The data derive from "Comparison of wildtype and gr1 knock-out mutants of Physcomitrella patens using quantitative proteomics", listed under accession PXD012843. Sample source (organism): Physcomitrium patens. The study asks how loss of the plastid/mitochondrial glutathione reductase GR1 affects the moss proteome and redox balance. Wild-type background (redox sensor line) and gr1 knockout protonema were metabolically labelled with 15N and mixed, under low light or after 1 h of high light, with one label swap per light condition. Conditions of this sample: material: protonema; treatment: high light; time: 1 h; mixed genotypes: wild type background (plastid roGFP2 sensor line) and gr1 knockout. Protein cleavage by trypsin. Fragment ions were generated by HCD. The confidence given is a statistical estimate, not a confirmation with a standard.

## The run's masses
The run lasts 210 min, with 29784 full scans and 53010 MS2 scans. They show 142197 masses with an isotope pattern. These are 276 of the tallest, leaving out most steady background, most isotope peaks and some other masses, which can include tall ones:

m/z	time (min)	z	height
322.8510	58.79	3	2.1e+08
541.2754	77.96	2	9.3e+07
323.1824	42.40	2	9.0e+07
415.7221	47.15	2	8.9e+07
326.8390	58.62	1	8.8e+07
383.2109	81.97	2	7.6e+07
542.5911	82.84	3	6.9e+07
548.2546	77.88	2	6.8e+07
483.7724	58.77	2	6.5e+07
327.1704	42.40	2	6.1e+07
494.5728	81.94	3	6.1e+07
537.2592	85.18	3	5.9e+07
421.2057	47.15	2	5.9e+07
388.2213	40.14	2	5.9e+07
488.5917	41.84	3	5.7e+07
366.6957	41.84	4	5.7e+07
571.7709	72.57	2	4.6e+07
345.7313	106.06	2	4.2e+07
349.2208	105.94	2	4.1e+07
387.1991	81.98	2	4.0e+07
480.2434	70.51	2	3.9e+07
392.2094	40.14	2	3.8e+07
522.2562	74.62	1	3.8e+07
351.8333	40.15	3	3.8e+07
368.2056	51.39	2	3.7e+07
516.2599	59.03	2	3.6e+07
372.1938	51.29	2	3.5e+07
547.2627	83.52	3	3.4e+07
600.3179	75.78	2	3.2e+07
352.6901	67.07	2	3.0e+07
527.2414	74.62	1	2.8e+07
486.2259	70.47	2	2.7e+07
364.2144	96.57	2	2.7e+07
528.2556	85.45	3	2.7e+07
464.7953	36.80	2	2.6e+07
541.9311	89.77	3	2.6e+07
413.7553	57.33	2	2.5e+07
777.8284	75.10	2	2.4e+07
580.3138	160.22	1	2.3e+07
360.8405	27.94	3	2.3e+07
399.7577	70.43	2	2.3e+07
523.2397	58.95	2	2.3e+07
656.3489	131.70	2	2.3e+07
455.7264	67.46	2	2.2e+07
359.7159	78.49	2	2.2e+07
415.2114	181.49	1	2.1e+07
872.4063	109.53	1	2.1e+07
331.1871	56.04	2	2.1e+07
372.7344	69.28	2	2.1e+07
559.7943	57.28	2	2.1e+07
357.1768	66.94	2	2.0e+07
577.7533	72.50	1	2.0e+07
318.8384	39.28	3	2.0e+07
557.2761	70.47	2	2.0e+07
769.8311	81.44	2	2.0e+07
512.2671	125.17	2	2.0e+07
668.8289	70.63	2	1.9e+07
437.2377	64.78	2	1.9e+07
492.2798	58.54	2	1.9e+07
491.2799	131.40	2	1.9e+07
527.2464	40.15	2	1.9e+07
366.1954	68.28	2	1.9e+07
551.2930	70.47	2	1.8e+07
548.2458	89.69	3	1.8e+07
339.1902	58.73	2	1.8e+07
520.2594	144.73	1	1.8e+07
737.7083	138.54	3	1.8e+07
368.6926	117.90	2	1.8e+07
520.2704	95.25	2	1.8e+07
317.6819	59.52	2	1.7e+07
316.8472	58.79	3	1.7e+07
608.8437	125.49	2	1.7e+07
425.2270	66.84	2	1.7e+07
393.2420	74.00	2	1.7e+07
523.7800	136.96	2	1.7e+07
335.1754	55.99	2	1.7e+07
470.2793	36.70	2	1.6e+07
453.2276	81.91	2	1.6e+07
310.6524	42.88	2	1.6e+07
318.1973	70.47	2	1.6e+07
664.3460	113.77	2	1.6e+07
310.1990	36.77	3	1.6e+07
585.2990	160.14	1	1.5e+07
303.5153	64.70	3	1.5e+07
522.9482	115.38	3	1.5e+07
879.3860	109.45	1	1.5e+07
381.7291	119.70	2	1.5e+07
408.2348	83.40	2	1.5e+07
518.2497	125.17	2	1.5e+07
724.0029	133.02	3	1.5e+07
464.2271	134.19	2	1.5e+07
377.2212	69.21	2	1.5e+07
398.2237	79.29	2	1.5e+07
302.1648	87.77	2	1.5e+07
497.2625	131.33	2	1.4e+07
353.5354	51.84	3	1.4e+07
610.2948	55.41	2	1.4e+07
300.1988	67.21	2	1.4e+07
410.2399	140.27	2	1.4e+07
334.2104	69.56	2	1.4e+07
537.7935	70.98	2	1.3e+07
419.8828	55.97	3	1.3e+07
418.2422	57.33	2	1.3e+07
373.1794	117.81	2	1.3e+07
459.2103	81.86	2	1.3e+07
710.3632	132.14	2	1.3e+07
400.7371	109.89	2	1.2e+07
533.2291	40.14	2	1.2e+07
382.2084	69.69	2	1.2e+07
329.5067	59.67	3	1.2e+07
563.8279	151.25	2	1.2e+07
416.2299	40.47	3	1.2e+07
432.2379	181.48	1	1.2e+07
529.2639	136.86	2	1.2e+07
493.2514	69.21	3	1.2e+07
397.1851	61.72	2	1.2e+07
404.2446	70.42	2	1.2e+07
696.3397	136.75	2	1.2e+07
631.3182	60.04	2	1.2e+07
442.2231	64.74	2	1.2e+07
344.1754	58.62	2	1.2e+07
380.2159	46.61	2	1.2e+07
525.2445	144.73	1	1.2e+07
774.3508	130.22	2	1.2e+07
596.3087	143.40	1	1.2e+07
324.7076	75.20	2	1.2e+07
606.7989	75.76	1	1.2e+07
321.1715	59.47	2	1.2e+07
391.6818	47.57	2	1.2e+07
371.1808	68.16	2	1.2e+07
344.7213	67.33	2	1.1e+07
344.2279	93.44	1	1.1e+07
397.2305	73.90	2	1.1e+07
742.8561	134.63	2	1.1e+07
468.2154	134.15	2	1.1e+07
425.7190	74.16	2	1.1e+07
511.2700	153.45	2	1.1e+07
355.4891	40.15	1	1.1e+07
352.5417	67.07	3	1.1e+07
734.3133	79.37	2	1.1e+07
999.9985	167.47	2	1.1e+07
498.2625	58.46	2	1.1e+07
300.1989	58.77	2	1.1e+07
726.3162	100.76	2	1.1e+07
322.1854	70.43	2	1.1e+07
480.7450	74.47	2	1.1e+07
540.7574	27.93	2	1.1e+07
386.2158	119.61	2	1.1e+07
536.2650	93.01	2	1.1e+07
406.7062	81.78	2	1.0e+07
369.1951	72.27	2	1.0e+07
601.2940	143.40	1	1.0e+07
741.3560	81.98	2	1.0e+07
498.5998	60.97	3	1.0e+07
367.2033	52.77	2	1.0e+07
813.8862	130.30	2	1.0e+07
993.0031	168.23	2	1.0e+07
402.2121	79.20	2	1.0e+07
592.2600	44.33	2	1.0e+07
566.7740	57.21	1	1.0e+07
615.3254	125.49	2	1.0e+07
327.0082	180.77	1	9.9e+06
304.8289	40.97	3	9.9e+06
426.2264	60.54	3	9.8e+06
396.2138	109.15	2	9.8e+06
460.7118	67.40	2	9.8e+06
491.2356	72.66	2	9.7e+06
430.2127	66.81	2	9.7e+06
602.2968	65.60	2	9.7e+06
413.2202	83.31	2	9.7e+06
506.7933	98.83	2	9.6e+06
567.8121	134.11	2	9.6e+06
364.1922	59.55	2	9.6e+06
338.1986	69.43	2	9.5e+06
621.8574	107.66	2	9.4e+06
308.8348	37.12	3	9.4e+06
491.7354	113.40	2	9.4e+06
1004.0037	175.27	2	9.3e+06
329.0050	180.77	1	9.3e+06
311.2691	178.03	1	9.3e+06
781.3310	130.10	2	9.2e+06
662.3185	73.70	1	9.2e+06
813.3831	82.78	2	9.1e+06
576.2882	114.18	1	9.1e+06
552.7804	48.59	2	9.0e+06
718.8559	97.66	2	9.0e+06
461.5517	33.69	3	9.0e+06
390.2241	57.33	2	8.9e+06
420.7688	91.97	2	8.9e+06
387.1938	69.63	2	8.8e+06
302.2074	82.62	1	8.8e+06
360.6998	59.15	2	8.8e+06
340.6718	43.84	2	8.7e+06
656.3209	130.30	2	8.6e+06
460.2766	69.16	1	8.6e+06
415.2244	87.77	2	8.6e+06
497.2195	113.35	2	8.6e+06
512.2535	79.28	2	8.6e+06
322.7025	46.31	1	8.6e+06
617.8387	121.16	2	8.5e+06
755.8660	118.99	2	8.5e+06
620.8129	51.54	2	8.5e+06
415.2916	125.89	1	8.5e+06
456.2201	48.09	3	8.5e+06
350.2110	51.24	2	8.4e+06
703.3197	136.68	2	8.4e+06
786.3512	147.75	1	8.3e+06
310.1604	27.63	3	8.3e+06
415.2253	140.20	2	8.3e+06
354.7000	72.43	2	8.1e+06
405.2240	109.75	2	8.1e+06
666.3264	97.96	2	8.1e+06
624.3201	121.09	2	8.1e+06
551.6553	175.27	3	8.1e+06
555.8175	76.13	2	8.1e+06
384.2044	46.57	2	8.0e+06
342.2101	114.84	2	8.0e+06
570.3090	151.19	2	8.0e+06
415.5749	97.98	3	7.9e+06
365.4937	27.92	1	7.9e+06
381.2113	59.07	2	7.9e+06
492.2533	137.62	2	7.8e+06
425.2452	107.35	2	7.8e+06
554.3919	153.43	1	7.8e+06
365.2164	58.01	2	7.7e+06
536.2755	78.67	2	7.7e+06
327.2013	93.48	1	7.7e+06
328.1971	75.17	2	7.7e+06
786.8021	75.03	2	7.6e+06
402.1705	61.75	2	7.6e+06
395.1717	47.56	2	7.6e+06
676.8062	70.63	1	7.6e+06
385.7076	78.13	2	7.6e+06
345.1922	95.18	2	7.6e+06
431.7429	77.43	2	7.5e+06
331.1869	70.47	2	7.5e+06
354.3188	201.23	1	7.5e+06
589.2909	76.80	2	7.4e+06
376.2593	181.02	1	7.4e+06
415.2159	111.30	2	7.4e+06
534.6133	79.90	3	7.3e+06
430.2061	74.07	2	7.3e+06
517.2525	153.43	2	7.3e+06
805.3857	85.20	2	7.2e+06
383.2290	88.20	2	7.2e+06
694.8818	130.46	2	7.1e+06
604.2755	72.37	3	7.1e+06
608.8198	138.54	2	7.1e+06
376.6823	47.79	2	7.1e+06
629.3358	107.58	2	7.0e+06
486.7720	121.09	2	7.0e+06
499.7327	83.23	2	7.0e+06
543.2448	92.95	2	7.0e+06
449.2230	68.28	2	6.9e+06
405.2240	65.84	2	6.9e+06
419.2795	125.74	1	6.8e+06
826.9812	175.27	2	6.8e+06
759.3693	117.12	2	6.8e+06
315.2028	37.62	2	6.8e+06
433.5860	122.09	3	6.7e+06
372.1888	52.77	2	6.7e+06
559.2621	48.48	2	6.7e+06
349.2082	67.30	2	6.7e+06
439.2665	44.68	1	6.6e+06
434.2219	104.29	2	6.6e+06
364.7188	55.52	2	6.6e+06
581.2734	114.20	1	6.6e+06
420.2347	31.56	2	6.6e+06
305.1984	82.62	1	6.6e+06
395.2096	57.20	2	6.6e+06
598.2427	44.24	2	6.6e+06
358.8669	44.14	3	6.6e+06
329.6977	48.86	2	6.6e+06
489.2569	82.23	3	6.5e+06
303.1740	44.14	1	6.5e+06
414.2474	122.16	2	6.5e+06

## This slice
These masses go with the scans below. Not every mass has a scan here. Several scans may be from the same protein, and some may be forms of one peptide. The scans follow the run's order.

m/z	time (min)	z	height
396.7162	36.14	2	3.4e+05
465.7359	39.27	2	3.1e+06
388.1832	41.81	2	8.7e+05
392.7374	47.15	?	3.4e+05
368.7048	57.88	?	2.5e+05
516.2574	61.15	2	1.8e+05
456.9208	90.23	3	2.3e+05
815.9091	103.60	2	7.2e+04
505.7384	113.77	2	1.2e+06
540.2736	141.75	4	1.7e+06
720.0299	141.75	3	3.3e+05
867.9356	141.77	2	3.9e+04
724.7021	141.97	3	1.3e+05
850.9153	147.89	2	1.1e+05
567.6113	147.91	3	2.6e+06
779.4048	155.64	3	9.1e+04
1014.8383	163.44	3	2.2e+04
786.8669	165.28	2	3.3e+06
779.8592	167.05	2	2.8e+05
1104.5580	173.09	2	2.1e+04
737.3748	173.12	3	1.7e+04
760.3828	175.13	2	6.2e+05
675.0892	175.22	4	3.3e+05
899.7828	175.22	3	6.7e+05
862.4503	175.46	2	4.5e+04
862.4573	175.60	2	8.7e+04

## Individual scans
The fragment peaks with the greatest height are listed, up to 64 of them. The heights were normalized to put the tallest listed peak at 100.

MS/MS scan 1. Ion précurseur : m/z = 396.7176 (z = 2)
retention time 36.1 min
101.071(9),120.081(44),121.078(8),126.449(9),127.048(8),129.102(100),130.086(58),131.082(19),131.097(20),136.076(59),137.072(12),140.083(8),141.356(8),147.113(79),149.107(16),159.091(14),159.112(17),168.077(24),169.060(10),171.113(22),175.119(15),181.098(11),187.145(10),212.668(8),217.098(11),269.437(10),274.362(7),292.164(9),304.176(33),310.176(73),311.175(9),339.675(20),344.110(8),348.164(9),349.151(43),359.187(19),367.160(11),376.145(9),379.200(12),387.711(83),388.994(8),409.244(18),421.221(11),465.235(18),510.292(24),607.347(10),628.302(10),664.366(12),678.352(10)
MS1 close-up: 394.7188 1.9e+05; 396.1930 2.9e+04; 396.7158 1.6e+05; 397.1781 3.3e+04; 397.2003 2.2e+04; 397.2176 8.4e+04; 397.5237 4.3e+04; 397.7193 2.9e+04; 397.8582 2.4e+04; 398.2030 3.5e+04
Peak annotations:
- 147.113: y1
- 310.176: y2
- 409.244: y3
- 510.292: y4
- 607.347: y5
- 304.176: y5(2+)
- 664.366: y6
- 129.102: y1-H2O
- 130.086: y1-NH3
- 292.164: y2-H2O
- 168.077: b2-H2O
- 169.060: b2-NH3
- 367.160: b4-NH3
- 628.302: b6-H2O
- 101.071: a1
- 387.711: precursor-H2O(2+)
- 136.076: Y immonium
Plausible peptides: {"QGPTVYK": "confident, 98%"}
From: 50S ribosomal protein 6, chloroplastic (LOC112280503, A0A2K1KU48)

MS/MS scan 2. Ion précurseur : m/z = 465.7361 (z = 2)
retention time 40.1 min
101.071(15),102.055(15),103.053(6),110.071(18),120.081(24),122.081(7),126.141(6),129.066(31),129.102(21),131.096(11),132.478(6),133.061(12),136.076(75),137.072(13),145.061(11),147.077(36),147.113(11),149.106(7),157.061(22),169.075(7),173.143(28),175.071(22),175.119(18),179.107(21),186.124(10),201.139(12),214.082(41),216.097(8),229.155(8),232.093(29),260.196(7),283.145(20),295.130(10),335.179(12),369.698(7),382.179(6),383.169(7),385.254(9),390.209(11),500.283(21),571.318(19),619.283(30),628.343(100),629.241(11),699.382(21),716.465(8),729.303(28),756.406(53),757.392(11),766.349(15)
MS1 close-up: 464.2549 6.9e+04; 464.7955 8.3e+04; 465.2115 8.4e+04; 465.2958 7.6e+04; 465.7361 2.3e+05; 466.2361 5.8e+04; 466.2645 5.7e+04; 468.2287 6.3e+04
Peak annotations:
- 229.155: y2
- 385.254: y3
- 500.283: y4
- 571.318: y5
- 628.343: y6
- 699.382: y7
- 756.406: y8
- 175.071: b2
- 232.093: b3
- 369.698: y8-H2O(2+)
- 157.061: b2-H2O
- 214.082: b3-H2O
- 147.077: a2
- 101.071: internal-GA-CO
- 129.066: internal-GA
- 145.061: internal-SG
- 216.097: internal-SGA
Plausible peptides: {"SSGAGADRPL": "confident, 99%"}
From: Chlorophyll a-b binding protein, chloroplastic (LOC112281442, A9U3M1)

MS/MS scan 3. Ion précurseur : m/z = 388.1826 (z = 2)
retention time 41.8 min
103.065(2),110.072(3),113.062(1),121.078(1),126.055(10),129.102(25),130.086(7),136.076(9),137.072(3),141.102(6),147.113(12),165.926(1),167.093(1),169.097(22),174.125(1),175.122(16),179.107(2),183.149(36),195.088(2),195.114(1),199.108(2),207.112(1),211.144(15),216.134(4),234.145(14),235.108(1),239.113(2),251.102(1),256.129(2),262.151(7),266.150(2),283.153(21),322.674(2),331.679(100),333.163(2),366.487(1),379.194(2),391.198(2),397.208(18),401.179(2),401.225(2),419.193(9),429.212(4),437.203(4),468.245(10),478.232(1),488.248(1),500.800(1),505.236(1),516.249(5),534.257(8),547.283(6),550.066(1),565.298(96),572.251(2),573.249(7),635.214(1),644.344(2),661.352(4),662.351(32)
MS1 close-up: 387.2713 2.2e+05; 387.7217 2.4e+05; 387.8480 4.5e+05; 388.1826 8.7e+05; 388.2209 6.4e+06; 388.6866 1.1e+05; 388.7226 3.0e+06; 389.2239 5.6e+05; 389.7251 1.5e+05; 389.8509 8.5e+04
Peak annotations: no ion series assigned
Plausible peptides: no confident match

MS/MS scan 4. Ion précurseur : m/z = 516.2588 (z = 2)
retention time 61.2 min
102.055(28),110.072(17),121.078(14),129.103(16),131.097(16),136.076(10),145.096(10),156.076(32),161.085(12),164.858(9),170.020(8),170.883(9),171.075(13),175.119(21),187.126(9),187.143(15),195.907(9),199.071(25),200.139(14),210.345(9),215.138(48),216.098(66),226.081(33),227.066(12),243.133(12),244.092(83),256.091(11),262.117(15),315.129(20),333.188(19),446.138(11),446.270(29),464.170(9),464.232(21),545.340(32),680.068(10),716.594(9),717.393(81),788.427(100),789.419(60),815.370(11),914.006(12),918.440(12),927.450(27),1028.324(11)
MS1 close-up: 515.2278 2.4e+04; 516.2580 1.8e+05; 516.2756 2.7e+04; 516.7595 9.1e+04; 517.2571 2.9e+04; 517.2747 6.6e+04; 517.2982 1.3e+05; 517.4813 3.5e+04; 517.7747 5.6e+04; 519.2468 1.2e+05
Peak annotations:
- 175.119: y1
- 333.188: y3
- 446.270: y4
- 545.340: y5
- 717.393: y7
- 788.427: y8
- 244.092: b2
- 315.129: b3
- 226.081: b2-H2O
- 227.066: b2-NH3
- 216.098: a2
- 102.055: E immonium
Plausible peptides: {"NEAGDVIGTR": "confident, 99%"}
From: Chlorophyll a-b binding protein, chloroplastic (LOC112281442, A9U3M1)

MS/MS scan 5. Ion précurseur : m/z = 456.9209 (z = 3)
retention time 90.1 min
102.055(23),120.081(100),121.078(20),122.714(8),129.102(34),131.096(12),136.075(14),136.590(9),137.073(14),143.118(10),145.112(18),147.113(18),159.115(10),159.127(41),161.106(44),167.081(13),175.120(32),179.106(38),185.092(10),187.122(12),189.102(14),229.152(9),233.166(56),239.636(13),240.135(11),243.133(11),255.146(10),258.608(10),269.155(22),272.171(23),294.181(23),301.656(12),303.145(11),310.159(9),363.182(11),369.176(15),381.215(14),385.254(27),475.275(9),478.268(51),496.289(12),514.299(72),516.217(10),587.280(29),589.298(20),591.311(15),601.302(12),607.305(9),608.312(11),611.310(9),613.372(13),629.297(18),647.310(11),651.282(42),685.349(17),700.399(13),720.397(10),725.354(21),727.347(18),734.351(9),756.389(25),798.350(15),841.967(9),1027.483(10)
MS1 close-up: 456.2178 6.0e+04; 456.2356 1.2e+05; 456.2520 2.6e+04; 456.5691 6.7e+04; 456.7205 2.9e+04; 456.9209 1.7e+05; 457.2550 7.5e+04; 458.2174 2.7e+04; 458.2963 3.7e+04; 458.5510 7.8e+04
Peak annotations:
- 175.120: y1
- 272.171: y2
- 136.590: y2(2+)
- 385.254: y3
- 514.299: y4
- 613.372: y5
- 685.349: b7
- 756.389: b8
- 255.146: y2-NH3
- 496.289: y4-H2O
- 102.055: E immonium
Plausible peptides: {"KLEAAGDAVELPR": "confident, 99%"}
From: Plastid lipid-associated protein/fibrillin conserved domain-containing protein (LOC112288559, A0A2K1JV15)

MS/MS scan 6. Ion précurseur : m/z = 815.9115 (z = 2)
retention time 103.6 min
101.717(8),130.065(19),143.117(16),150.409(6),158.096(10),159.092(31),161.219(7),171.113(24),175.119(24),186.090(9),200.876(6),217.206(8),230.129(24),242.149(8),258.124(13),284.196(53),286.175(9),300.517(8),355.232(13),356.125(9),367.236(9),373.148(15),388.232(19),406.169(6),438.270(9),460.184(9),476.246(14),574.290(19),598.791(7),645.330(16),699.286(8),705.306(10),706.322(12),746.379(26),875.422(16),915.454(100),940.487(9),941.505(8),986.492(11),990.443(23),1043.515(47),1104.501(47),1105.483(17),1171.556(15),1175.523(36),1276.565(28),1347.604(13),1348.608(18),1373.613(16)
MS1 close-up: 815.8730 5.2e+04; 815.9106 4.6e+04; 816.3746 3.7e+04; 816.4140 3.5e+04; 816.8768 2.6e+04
Peak annotations:
- 175.119: y1
- 388.232: y4
- 574.290: y6
- 645.330: y7
- 746.379: y8
- 875.422: y9
- 990.443: y10
- 1104.501: y11
- 1175.523: y12
- 1276.565: y13
- 1347.604: y14
- 171.113: b2
- 284.196: b3
- 355.232: b4
- 986.492: b10
- 438.270: b5-H2O
- 143.117: a2
- 286.175: internal-LAT
- 1348.608: y14+i
Plausible peptides: {"GLLATANDETAADAAAR": "fairly confident, 90%"}
From: Plastid lipid-associated protein/fibrillin conserved domain-containing protein (LOC112288559, A0A2K1JV15)
Likely also present: WADSQGAPLGGDSVDR, 2+, precursor 815.87. Ions: b2 258.124, b3 373.148, b4 460.184, y4 476.246, y9 915.454, y11 1043.515

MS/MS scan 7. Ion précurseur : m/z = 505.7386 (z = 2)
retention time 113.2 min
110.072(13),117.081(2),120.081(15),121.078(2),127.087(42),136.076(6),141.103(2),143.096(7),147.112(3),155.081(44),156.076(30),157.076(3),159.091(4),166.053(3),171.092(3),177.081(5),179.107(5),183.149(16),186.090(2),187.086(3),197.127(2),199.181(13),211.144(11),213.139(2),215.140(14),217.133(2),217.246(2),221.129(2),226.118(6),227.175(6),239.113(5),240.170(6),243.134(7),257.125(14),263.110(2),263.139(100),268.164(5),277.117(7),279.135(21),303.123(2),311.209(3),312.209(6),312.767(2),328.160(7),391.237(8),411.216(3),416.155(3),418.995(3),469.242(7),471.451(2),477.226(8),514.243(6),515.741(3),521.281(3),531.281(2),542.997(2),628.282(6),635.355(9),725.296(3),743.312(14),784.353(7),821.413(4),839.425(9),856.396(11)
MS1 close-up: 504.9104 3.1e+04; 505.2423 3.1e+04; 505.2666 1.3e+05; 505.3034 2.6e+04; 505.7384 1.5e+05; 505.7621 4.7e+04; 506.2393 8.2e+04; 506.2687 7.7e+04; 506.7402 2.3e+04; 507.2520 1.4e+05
Peak annotations:
- 156.076: y1
- 257.125: y2
- 328.160: y3
- 514.243: y4
- 628.282: y5
- 743.312: y6
- 856.396: y7
- 477.226: y8(2+)
- 155.081: b2
- 268.164: b3
- 239.113: y2-H2O
- 725.296: y6-H2O
- 127.087: a2
- 240.170: a3
- 416.155: internal-DNW
- 110.072: H immonium
- 159.091: W immonium
Plausible peptides: {"GPLDNWATH": "confident, 99%"}
From: Chlorophyll a-b binding protein, chloroplastic (LOC112281442, A9U3M1)

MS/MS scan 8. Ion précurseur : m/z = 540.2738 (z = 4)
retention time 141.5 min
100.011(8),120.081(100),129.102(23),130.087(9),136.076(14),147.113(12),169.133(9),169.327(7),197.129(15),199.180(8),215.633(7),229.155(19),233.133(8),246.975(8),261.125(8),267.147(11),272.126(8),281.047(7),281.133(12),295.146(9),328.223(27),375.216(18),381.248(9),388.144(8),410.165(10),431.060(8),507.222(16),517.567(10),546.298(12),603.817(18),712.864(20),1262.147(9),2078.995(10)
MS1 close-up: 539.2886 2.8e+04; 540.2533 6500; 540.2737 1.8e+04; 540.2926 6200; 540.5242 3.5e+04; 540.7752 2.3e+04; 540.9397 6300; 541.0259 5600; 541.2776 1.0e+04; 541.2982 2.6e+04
Peak annotations:
- 147.113: y1
- 546.298: y9(2+)
- 603.817: y10(2+)
- 712.864: y12(2+)
- 295.146: b2
- 410.165: b3
- 507.222: b4
- 129.102: y1-H2O
- 130.087: y1-NH3
- 267.147: a2
- 120.081: F immonium
Plausible peptides: {"FFDPLNFADTEDKKETLK": "fairly confident, 90%"}
From: a variant or close relative of Chlorophyll a-b binding protein, chloroplastic (LOC112281442, A9U3M1)

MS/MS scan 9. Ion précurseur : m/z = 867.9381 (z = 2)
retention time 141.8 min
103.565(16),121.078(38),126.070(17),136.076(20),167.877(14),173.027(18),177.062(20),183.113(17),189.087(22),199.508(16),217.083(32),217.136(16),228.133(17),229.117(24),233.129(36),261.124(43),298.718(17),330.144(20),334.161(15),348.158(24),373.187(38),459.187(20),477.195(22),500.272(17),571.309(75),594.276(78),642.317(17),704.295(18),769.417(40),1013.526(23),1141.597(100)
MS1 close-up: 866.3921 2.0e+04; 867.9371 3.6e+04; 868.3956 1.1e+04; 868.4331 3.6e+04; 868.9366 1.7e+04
Peak annotations:
- 334.161: y3
- 594.276: y5
- 500.272: b4
- 571.309: b5
- 769.417: b7
- 1013.526: b9
- 1141.597: b10
- 229.117: y2-H2O
- 189.087: internal-SE-CO
- 217.083: internal-SE
- 233.129: internal-PY-CO
- 261.124: internal-PY
- 330.144: internal-PYS-H2O
- 348.158: internal-PYS
- 373.187: internal-PFQ
- 477.195: internal-PYSE
- 136.076: Y immonium
Plausible peptides: {"KEEIAPTPFQPYSEV": "fairly confident, 90%"}
From: Chlorophyll a-b binding protein, chloroplastic (LOC112281442, A9U3M1)

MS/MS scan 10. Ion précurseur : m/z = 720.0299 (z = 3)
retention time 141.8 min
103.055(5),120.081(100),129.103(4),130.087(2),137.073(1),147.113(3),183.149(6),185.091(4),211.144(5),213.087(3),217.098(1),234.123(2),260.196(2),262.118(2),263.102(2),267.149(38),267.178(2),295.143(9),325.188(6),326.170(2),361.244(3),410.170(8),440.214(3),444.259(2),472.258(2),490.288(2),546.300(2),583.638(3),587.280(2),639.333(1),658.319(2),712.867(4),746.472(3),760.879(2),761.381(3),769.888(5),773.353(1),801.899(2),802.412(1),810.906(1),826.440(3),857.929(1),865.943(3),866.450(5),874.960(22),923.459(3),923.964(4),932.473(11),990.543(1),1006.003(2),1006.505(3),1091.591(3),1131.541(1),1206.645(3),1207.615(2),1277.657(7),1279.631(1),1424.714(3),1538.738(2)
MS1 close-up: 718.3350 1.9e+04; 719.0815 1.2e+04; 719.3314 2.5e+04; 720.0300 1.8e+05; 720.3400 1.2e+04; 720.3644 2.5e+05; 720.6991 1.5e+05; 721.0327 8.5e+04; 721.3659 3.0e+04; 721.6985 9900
Same neutral mass as scan 8, at another charge and at about the same time. The peaks in common include scan 8's b2, b3, y1, y9(2+) and y12(2+).
Peak annotations:
- 147.113: y1
- 260.196: y2
- 361.244: y3
- 490.288: y4
- 746.472: y6
- 990.543: y8
- 1091.591: y9
- 546.300: y9(2+)
- 1277.657: y11
- 639.333: y11(2+)
- 1424.714: y12
- 712.867: y12(2+)
- 769.888: y13(2+)
- 826.440: y14(2+)
- 874.960: y15(2+)
- 583.638: y15(3+)
- 932.473: y16(2+)
- 1006.003: y17(2+)
- 295.143: b2
- 410.170: b3
- 129.103: y1-H2O
- 130.087: y1-NH3
- 760.879: y13-H2O(2+)
- 761.381: y13-NH3(2+)
- 865.943: y15-H2O(2+)
- 866.450: y15-NH3(2+)
- 923.459: y16-H2O(2+)
- 923.964: y16-NH3(2+)
- 267.149: a2
- 183.149: internal-PL-CO
- 185.091: internal-DP-CO
- 211.144: internal-PL
- 213.087: internal-DP
- 234.123: internal-NF-CO
- 262.118: internal-NF
- 263.102: internal-FD
- 325.188: internal-PLN
- 326.170: internal-DPL
- 440.214: internal-DPLN
- 472.258: internal-PLNF
- 658.319: internal-PLNFAD
- 120.081: F immonium
- 1006.505: y17(2+)+i
Plausible peptides: {"FFDPLNFADTEDKKETLK": "confident, 99%"}
From: a variant or close relative of Chlorophyll a-b binding protein, chloroplastic (LOC112281442, A9U3M1)

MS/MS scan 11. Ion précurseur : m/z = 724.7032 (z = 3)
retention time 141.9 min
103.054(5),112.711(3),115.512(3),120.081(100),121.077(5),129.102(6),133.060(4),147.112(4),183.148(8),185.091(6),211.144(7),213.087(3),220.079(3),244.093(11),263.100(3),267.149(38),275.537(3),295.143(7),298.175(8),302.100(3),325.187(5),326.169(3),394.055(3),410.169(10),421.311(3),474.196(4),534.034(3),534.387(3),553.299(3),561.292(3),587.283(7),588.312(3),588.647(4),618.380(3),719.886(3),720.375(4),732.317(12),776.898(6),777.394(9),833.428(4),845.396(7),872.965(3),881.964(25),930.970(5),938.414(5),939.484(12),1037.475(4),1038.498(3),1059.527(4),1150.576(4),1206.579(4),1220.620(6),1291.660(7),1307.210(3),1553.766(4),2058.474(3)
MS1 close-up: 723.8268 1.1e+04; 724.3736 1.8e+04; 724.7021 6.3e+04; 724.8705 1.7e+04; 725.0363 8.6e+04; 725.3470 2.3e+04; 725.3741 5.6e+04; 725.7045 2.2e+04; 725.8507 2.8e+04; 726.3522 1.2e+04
Peak annotations:
- 147.112: y1
- 618.380: y5
- 553.299: y9(2+)
- 1220.620: y10
- 1291.660: y11
- 719.886: y12(2+)
- 776.898: y13(2+)
- 833.428: y14(2+)
- 881.964: y15(2+)
- 588.312: y15(3+)
- 939.484: y16(2+)
- 295.143: b2
- 410.169: b3
- 129.102: y1-H2O
- 872.965: y15-H2O(2+)
- 930.970: y16-NH3(2+)
- 267.149: a2
- 183.148: internal-PL-CO
- 185.091: internal-DP-CO
- 211.144: internal-PL
- 213.087: internal-DP
- 263.100: internal-FD
- 325.187: internal-PLN
- 326.169: internal-DPL
- 120.081: F immonium
- 588.647: y15(3+)+i
- 777.394: y13(2+)+i
Plausible peptides: {"FFDPLNFADTEEKKETLK": "confident, 99%"}
From: Chlorophyll a-b binding protein, chloroplastic (LOC112281442, A9U3M1)

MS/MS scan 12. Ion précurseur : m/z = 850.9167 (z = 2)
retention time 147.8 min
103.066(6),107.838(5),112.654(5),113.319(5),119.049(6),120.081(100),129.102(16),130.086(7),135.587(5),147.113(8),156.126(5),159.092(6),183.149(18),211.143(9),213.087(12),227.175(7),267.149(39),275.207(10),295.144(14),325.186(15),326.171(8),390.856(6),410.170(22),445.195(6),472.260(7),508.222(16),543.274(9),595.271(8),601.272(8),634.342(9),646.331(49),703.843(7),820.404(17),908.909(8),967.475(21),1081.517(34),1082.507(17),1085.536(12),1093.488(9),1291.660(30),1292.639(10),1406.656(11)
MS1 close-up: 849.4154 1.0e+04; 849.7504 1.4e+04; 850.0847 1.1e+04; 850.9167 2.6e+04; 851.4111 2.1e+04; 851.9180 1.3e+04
Compared with scan 11, the neutral mass is about 471.27 Da lighter. The peaks in common include that scan's b2, b3 and y1. Shifted by that mass, divided by the ion's charge: that scan's y11 to 820.404 (y7 here), y15(2+) to 646.331 (y11(2+) here), y16(2+) to 703.843 (y12(2+) here).
Peak annotations:
- 147.113: y1
- 275.207: y2
- 634.342: y5
- 820.404: y7
- 967.475: y8
- 1081.517: y9
- 1291.660: y11
- 646.331: y11(2+)
- 703.843: y12(2+)
- 295.144: b2
- 410.170: b3
- 129.102: y1-H2O
- 130.086: y1-NH3
- 267.149: a2
- 183.149: internal-PL-CO
- 211.143: internal-PL
- 213.087: internal-DP
- 325.186: internal-PLN
- 326.171: internal-DPL
- 120.081: F immonium
Plausible peptides: {"FFDPLNFADTEEKK": "confident, 99%"}
From: Chlorophyll a-b binding protein, chloroplastic (LOC112281442, A9U3M1)

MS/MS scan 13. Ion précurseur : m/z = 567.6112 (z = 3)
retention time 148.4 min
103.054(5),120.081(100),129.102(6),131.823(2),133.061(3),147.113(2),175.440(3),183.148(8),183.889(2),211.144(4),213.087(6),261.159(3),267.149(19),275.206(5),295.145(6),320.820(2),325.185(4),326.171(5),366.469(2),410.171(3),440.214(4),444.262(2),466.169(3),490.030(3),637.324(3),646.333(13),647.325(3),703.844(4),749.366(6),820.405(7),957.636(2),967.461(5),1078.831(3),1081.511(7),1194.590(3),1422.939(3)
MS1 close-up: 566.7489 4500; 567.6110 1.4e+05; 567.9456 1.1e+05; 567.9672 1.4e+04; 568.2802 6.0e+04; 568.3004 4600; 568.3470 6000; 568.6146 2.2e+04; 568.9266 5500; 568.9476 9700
The same neutral mass as scan 12, at another charge. Shared peaks include scan 12's b3, y1, y2, y7, y8, y9, y11(2+) and y12(2+).
Peak annotations:
- 147.113: y1
- 275.206: y2
- 267.149: y4(2+)
- 749.366: y6
- 820.405: y7
- 967.461: y8
- 1081.511: y9
- 1194.590: y10
- 646.333: y11(2+)
- 703.844: y12(2+)
- 295.145: b2
- 410.171: b3
- 129.102: y1-H2O
- 637.324: y11-H2O(2+)
- 183.148: internal-PL-CO
- 211.144: internal-PL
- 213.087: internal-DP
- 325.185: internal-PLN
- 326.171: internal-DPL
- 440.214: internal-DPLN
- 120.081: F immonium
Plausible peptides: {"FFDPLNFADTEEKK": "confident, 99%"}
From: Chlorophyll a-b binding protein, chloroplastic (LOC112281442, A9U3M1)

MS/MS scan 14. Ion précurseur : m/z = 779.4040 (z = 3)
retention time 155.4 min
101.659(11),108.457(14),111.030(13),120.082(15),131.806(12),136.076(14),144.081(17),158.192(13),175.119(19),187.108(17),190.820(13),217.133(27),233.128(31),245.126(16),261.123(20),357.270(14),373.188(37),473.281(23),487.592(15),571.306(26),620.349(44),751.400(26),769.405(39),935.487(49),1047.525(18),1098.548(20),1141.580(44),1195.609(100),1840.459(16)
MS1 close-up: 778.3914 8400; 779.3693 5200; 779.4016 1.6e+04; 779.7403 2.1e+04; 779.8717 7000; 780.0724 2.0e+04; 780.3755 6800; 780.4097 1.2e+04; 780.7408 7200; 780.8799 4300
Against scan 9, this peptide measures about 601.33 Da heavier. The peaks in common include that scan's b5, b7 and b10. Moved by the same mass: that scan's y3 to 935.487 (y8 here), y5 to 1195.609 (y10 here).
Peak annotations:
- 175.119: y1
- 473.281: y4
- 620.349: y5
- 935.487: y8
- 1098.548: y9
- 1195.609: y10
- 571.306: b5
- 769.405: b7
- 1141.580: b10
- 751.400: b7-H2O
- 217.133: internal-PF-CO
- 233.128: internal-PY-CO
- 245.126: internal-PF
- 261.123: internal-PY
- 373.188: internal-PFQ
- 120.082: F immonium
- 136.076: Y immonium
Plausible peptides: {"KEEIAPTPFQPYSEVFGLQR": "fairly confident, 90%"}
From: Chlorophyll a-b binding protein, chloroplastic (LOC112281442, A9U3M1)

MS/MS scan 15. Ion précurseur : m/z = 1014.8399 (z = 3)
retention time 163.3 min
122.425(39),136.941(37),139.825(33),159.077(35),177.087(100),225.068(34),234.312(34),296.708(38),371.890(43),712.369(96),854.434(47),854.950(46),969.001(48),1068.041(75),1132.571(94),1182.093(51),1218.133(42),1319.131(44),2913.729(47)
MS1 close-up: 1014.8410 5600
Peak annotations:
- 177.087: y2
- 854.434: b15(2+)
- 1068.041: b19(2+)
- 1132.571: b20(2+)
- 1182.093: b21(2+)
- 159.077: y2-H2O
Plausible peptides: {"RLPKPPPIWGFDTSDLDQAEVASDASASA at M+1": "tentative, 60%"}
From: 50S ribosomal protein 6, chloroplastic (LOC112280503, A0A2K1KU48), if the peptide is right

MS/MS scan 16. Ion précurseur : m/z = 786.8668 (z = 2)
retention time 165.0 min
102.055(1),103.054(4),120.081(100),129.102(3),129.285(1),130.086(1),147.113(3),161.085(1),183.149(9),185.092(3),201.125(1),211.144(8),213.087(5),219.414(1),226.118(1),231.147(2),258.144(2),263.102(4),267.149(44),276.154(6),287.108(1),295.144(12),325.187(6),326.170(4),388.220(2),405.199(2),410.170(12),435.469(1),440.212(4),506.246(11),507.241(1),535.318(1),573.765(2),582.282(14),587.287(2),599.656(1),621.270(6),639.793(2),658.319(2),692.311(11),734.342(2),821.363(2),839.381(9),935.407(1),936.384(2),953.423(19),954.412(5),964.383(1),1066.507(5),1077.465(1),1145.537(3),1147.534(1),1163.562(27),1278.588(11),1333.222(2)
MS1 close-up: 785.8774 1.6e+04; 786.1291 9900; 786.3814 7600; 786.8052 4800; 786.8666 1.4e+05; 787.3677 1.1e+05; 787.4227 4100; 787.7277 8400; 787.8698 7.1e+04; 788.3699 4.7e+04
Against scan 13, this peptide measures about 128.09 Da lighter. Recurring here: scan 13's b2, b3 and y1. Shifted by that mass: that scan's y6 to 621.270 (y5 here), y7 to 692.311 (y6 here), y8 to 839.381 (y7 here), y9 to 953.423 (y8 here), y10 to 1066.507 (y9 here).
Peak annotations:
- 147.113: y1
- 276.154: y2
- 405.199: y3
- 506.246: y4
- 621.270: y5
- 692.311: y6
- 839.381: y7
- 953.423: y8
- 1066.507: y9
- 1163.562: y10
- 582.282: y10(2+)
- 1278.588: y11
- 639.793: y11(2+)
- 295.144: b2
- 410.170: b3
- 734.342: b6
- 129.102: y1-H2O
- 130.086: y1-NH3
- 258.144: y2-H2O
- 821.363: y7-H2O
- 935.407: y8-H2O
- 936.384: y8-NH3
- 1145.537: y10-H2O
- 573.765: y10-NH3(2+)
- 267.149: a2
- 183.149: internal-PL-CO
- 185.092: internal-DP-CO
- 211.144: internal-PL
- 213.087: internal-DP
- 263.102: internal-FD
- 325.187: internal-PLN
- 326.170: internal-DPL
- 440.212: internal-DPLN
- 658.319: internal-PLNFAD
- 102.055: E immonium
- 120.081: F immonium
Plausible peptides: {"FFDPLNFADTEEK": "confident, 99%"}
From: Chlorophyll a-b binding protein, chloroplastic (LOC112281442, A9U3M1)

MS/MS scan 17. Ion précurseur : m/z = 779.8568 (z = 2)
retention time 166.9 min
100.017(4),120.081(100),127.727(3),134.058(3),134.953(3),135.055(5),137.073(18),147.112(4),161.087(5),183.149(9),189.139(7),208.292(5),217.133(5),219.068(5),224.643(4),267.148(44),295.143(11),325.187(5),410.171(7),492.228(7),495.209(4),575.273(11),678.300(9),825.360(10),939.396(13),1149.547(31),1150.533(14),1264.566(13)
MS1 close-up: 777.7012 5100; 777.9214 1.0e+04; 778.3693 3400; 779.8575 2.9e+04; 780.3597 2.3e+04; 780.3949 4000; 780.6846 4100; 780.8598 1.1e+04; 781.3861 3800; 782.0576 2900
Compared with scan 8, this peptide measures about 599.37 Da lighter. Shared peaks include that scan's b2, b3 and y1.
Peak annotations:
- 147.112: y1
- 492.228: y4
- 678.300: y6
- 825.360: y7
- 939.396: y8
- 1149.547: y10
- 575.273: y10(2+)
- 1264.566: y11
- 295.143: b2
- 410.171: b3
- 267.148: a2
- 325.187: internal-PLN
- 120.081: F immonium
Plausible peptides: {"FFDPLNFADTEDK": "confident, 99%"}
From: a variant or close relative of Chlorophyll a-b binding protein, chloroplastic (LOC112281442, A9U3M1)

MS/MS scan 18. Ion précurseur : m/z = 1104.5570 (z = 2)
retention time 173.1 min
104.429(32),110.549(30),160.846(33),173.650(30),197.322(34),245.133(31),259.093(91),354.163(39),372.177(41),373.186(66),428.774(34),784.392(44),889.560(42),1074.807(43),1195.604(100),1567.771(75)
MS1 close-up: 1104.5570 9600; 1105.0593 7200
Peak annotations:
- 1195.604: y10
- 1567.771: y13
- 784.392: y13(2+)
- 259.093: b2
- 372.177: b3
- 354.163: b3-H2O
- 373.186: internal-PFQ
Plausible peptides: {"EEIAPTPFQPYSEVFGLQR": "tentative, 60%"}
From: Chlorophyll a-b binding protein, chloroplastic (LOC112281442, A9U3M1), if the peptide is right

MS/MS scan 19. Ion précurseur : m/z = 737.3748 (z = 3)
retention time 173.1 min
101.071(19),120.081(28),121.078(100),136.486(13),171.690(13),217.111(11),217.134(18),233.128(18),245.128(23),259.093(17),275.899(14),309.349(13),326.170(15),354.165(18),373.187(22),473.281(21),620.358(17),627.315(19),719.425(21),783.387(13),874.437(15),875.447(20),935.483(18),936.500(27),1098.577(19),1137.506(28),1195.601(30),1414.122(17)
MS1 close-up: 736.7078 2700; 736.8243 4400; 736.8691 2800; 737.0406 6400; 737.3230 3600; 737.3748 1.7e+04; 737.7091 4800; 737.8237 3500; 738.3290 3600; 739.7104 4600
Peak annotations:
- 473.281: y4
- 620.358: y5
- 719.425: y6
- 935.483: y8
- 1098.577: y9
- 1195.601: y10
- 259.093: b2
- 874.437: y15-H2O(2+)
- 354.165: b3-H2O
- 373.187: internal-PFQ
- 101.071: Q immonium
- 120.081: F immonium
Plausible peptides: {"EEIAPTPFQPYSEVFGLQR at M+2": "fairly confident, 90%"}
From: Chlorophyll a-b binding protein, chloroplastic (LOC112281442, A9U3M1)

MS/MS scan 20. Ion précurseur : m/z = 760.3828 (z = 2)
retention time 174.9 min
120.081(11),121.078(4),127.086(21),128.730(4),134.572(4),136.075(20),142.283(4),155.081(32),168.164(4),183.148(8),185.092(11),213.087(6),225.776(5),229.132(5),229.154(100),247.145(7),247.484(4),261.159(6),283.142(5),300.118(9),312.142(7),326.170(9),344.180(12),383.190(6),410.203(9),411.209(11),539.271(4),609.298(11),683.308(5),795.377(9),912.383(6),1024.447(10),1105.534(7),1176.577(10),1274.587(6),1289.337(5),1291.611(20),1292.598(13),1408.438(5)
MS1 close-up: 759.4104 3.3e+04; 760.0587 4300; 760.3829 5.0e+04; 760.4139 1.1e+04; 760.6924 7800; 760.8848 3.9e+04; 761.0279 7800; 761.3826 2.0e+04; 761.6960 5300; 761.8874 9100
Peak annotations:
- 229.154: y2
- 344.180: y3
- 155.081: b2
- 383.190: b4
- 683.308: b6
- 1105.534: b10
- 1176.577: b11
- 1291.611: b12
- 326.170: y3-H2O
- 1274.587: b12-NH3
- 127.086: a2
- 185.092: internal-DP-CO
- 213.087: internal-DP
Plausible peptides: {"GPLDNWATHLADPL": "fairly confident, 90%"}
From: Chlorophyll a-b binding protein, chloroplastic (LOC112281442, A9U3M1)

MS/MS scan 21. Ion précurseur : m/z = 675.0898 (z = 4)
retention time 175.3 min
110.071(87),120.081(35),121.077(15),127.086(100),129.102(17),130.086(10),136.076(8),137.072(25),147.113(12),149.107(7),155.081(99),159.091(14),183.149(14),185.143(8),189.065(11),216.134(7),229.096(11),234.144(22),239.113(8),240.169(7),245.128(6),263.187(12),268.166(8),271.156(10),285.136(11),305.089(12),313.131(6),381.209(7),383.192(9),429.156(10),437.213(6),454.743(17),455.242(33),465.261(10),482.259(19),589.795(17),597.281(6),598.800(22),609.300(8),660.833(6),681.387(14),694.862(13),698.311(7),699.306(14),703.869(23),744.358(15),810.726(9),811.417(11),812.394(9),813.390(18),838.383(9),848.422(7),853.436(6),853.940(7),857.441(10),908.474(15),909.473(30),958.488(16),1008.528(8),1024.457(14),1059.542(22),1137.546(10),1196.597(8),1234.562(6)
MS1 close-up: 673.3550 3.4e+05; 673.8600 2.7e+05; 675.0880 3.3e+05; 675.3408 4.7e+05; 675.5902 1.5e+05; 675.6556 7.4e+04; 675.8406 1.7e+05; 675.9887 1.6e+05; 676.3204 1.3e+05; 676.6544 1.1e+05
Peak annotations:
- 147.113: y1
- 234.144: y2
- 381.209: y3
- 482.259: y4
- 597.281: y5
- 744.358: y6
- 857.441: y7
- 958.488: y8
- 1059.542: y9
- 1196.597: y10
- 598.800: y10(2+)
- 703.869: y12(2+)
- 853.436: y15(2+)
- 810.726: y21(3+)
- 848.422: y22(3+)
- 660.833: y23(4+)
- 155.081: b2
- 268.166: b3
- 383.192: b4
- 129.102: y1-H2O
- 130.086: y1-NH3
- 216.134: y2-H2O
- 589.795: y10-H2O(2+)
- 694.862: y12-H2O(2+)
- 137.072: b2-H2O
- 838.383: b8-NH3
- 127.086: a2
- 240.169: a3
- 239.113: internal-TH
- 437.213: internal-HLAD
- 110.071: H immonium
- 120.081: F immonium
- 159.091: W immonium
- 853.940: y15(2+)+i
Plausible peptides: {"GPLDNWATHLADPLHTTIFDTFSK": "confident, 99%"}
From: Chlorophyll a-b binding protein, chloroplastic (LOC112281442, A9U3M1)

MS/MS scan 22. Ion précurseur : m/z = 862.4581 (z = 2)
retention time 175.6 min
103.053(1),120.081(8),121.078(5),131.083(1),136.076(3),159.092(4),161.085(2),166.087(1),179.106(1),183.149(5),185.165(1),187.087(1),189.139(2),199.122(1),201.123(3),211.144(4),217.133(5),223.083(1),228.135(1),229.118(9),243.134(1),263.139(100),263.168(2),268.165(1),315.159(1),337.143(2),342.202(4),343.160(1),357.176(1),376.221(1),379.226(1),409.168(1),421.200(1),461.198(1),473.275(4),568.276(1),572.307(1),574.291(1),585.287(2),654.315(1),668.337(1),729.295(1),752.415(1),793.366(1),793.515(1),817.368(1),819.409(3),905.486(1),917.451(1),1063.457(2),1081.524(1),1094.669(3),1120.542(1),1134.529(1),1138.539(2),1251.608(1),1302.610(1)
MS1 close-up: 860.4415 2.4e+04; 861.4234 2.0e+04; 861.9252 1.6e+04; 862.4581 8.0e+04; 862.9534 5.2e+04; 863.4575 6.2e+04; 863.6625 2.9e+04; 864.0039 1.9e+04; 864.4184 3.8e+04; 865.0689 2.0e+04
Peak annotations:
- 166.087: y1
- 263.139: y2
- 376.221: y3
- 473.275: y4
- 229.118: b2
- 342.202: b3
- 1081.524: b10
- 1138.539: b11
- 201.123: a2
- 183.149: internal-LP-CO
- 211.144: internal-LP
- 243.134: internal-EL
- 268.165: internal-GLP
- 343.160: internal-VDGA
- 120.081: F immonium
- 136.076: Y immonium
Plausible peptides: {"VELVDGASYFGLPLPF": "confident, 99%"}
From: Chlorophyll a-b binding protein, chloroplastic (LOC112281442, A9U3M1)

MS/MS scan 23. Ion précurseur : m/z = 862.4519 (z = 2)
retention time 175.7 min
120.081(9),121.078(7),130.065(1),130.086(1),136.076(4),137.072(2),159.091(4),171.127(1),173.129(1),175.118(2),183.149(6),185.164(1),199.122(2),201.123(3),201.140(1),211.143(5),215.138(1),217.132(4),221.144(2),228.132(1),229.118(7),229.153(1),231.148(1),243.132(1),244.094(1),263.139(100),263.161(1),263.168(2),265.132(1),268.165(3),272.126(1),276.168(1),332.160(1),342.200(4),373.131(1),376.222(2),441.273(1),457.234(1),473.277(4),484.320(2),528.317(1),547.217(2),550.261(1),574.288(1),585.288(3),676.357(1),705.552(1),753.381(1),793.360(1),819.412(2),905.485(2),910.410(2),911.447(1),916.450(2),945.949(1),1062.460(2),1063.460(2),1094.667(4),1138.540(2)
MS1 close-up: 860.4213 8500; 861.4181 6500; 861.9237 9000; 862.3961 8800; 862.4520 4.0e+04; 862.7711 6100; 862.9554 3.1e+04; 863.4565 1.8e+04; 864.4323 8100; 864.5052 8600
Same precursor as scan 22 and at about the same time. Recurring here: scan 22's b2, b3, b11, y2, y3 and y4.
Peak annotations:
- 263.139: y2
- 376.222: y3
- 473.277: y4
- 229.118: b2
- 342.200: b3
- 441.273: b4
- 1138.540: b11
- 753.381: b8-H2O
- 916.450: b9-H2O
- 201.123: a2
- 183.149: internal-LP-CO
- 211.143: internal-LP
- 215.138: internal-EL-CO
- 243.132: internal-EL
- 244.094: internal-DGA
- 268.165: internal-GLP
- 272.126: internal-VDG
- 120.081: F immonium
- 136.076: Y immonium
Plausible peptides: {"VELVDGASYFGLPLPF": "fairly confident, 90%"}
From: Chlorophyll a-b binding protein, chloroplastic (LOC112281442, A9U3M1)

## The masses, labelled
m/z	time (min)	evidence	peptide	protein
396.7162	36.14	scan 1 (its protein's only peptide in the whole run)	QGPTVYK	50S ribosomal protein 6, chloroplastic (A0A2K1KU48) (rests on one peptide)
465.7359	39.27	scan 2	SSGAGADRPL	Chlorophyll a-b binding protein, chloroplastic (A9U3M1)
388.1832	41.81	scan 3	no label	-
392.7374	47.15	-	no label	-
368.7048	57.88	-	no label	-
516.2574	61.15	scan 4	NEAGDVIGTR	Chlorophyll a-b binding protein, chloroplastic (A9U3M1)
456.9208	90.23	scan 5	KLEAAGDAVELPR	Plastid lipid-associated protein/fibrillin conserved domain-containing protein (A0A2K1JV15)
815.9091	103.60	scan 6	GLLATANDETAADAAAR	Plastid lipid-associated protein/fibrillin conserved domain-containing protein (A0A2K1JV15)
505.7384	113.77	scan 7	GPLDNWATH	Chlorophyll a-b binding protein, chloroplastic (A9U3M1)
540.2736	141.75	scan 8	FFDPLNFADTEDKKETLK	a variant or close relative of Chlorophyll a-b binding protein, chloroplastic (A9U3M1)
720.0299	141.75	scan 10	FFDPLNFADTEDKKETLK	a variant or close relative of Chlorophyll a-b binding protein, chloroplastic (A9U3M1)
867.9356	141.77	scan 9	KEEIAPTPFQPYSEV	Chlorophyll a-b binding protein, chloroplastic (A9U3M1)
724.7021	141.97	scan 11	FFDPLNFADTEEKKETLK	Chlorophyll a-b binding protein, chloroplastic (A9U3M1)
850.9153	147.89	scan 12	FFDPLNFADTEEKK	Chlorophyll a-b binding protein, chloroplastic (A9U3M1)
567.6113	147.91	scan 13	FFDPLNFADTEEKK	Chlorophyll a-b binding protein, chloroplastic (A9U3M1)
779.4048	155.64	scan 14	KEEIAPTPFQPYSEVFGLQR	Chlorophyll a-b binding protein, chloroplastic (A9U3M1)
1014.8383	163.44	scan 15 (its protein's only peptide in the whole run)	RLPKPPPIWGFDTSDLDQAEVASDASASA at M+1 (uncertain)	50S ribosomal protein 6, chloroplastic (A0A2K1KU48), if the peptide is right (rests on one peptide)
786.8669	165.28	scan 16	FFDPLNFADTEEK	Chlorophyll a-b binding protein, chloroplastic (A9U3M1)
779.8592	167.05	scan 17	FFDPLNFADTEDK	a variant or close relative of Chlorophyll a-b binding protein, chloroplastic (A9U3M1)
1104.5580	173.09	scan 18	EEIAPTPFQPYSEVFGLQR (uncertain)	Chlorophyll a-b binding protein, chloroplastic (A9U3M1), if the peptide is right
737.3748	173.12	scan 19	EEIAPTPFQPYSEVFGLQR at M+2	Chlorophyll a-b binding protein, chloroplastic (A9U3M1)
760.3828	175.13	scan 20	GPLDNWATHLADPL	Chlorophyll a-b binding protein, chloroplastic (A9U3M1)
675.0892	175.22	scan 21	GPLDNWATHLADPLHTTIFDTFSK	Chlorophyll a-b binding protein, chloroplastic (A9U3M1)
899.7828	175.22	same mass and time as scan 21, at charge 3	GPLDNWATHLADPLHTTIFDTFSK	Chlorophyll a-b binding protein, chloroplastic (A9U3M1)
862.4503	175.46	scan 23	VELVDGASYFGLPLPF	Chlorophyll a-b binding protein, chloroplastic (A9U3M1)
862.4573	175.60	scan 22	VELVDGASYFGLPLPF	Chlorophyll a-b binding protein, chloroplastic (A9U3M1)

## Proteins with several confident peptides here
- Scans 2, 4, 7, 8, 9, 10, 11, 12, 13, 14, 16, 17, 19, 20, 21, 22 and 23: 14 peptides of Chlorophyll a-b binding protein, chloroplastic (LOC112281442, A9U3M1) or of its close relatives. Scan 18 may belong here too.
- Scans 5 and 6: 2 peptides of Plastid lipid-associated protein/fibrillin conserved domain-containing protein (LOC112288559, A0A2K1JV15). These scans cover residues 104-133 of its 287 residues.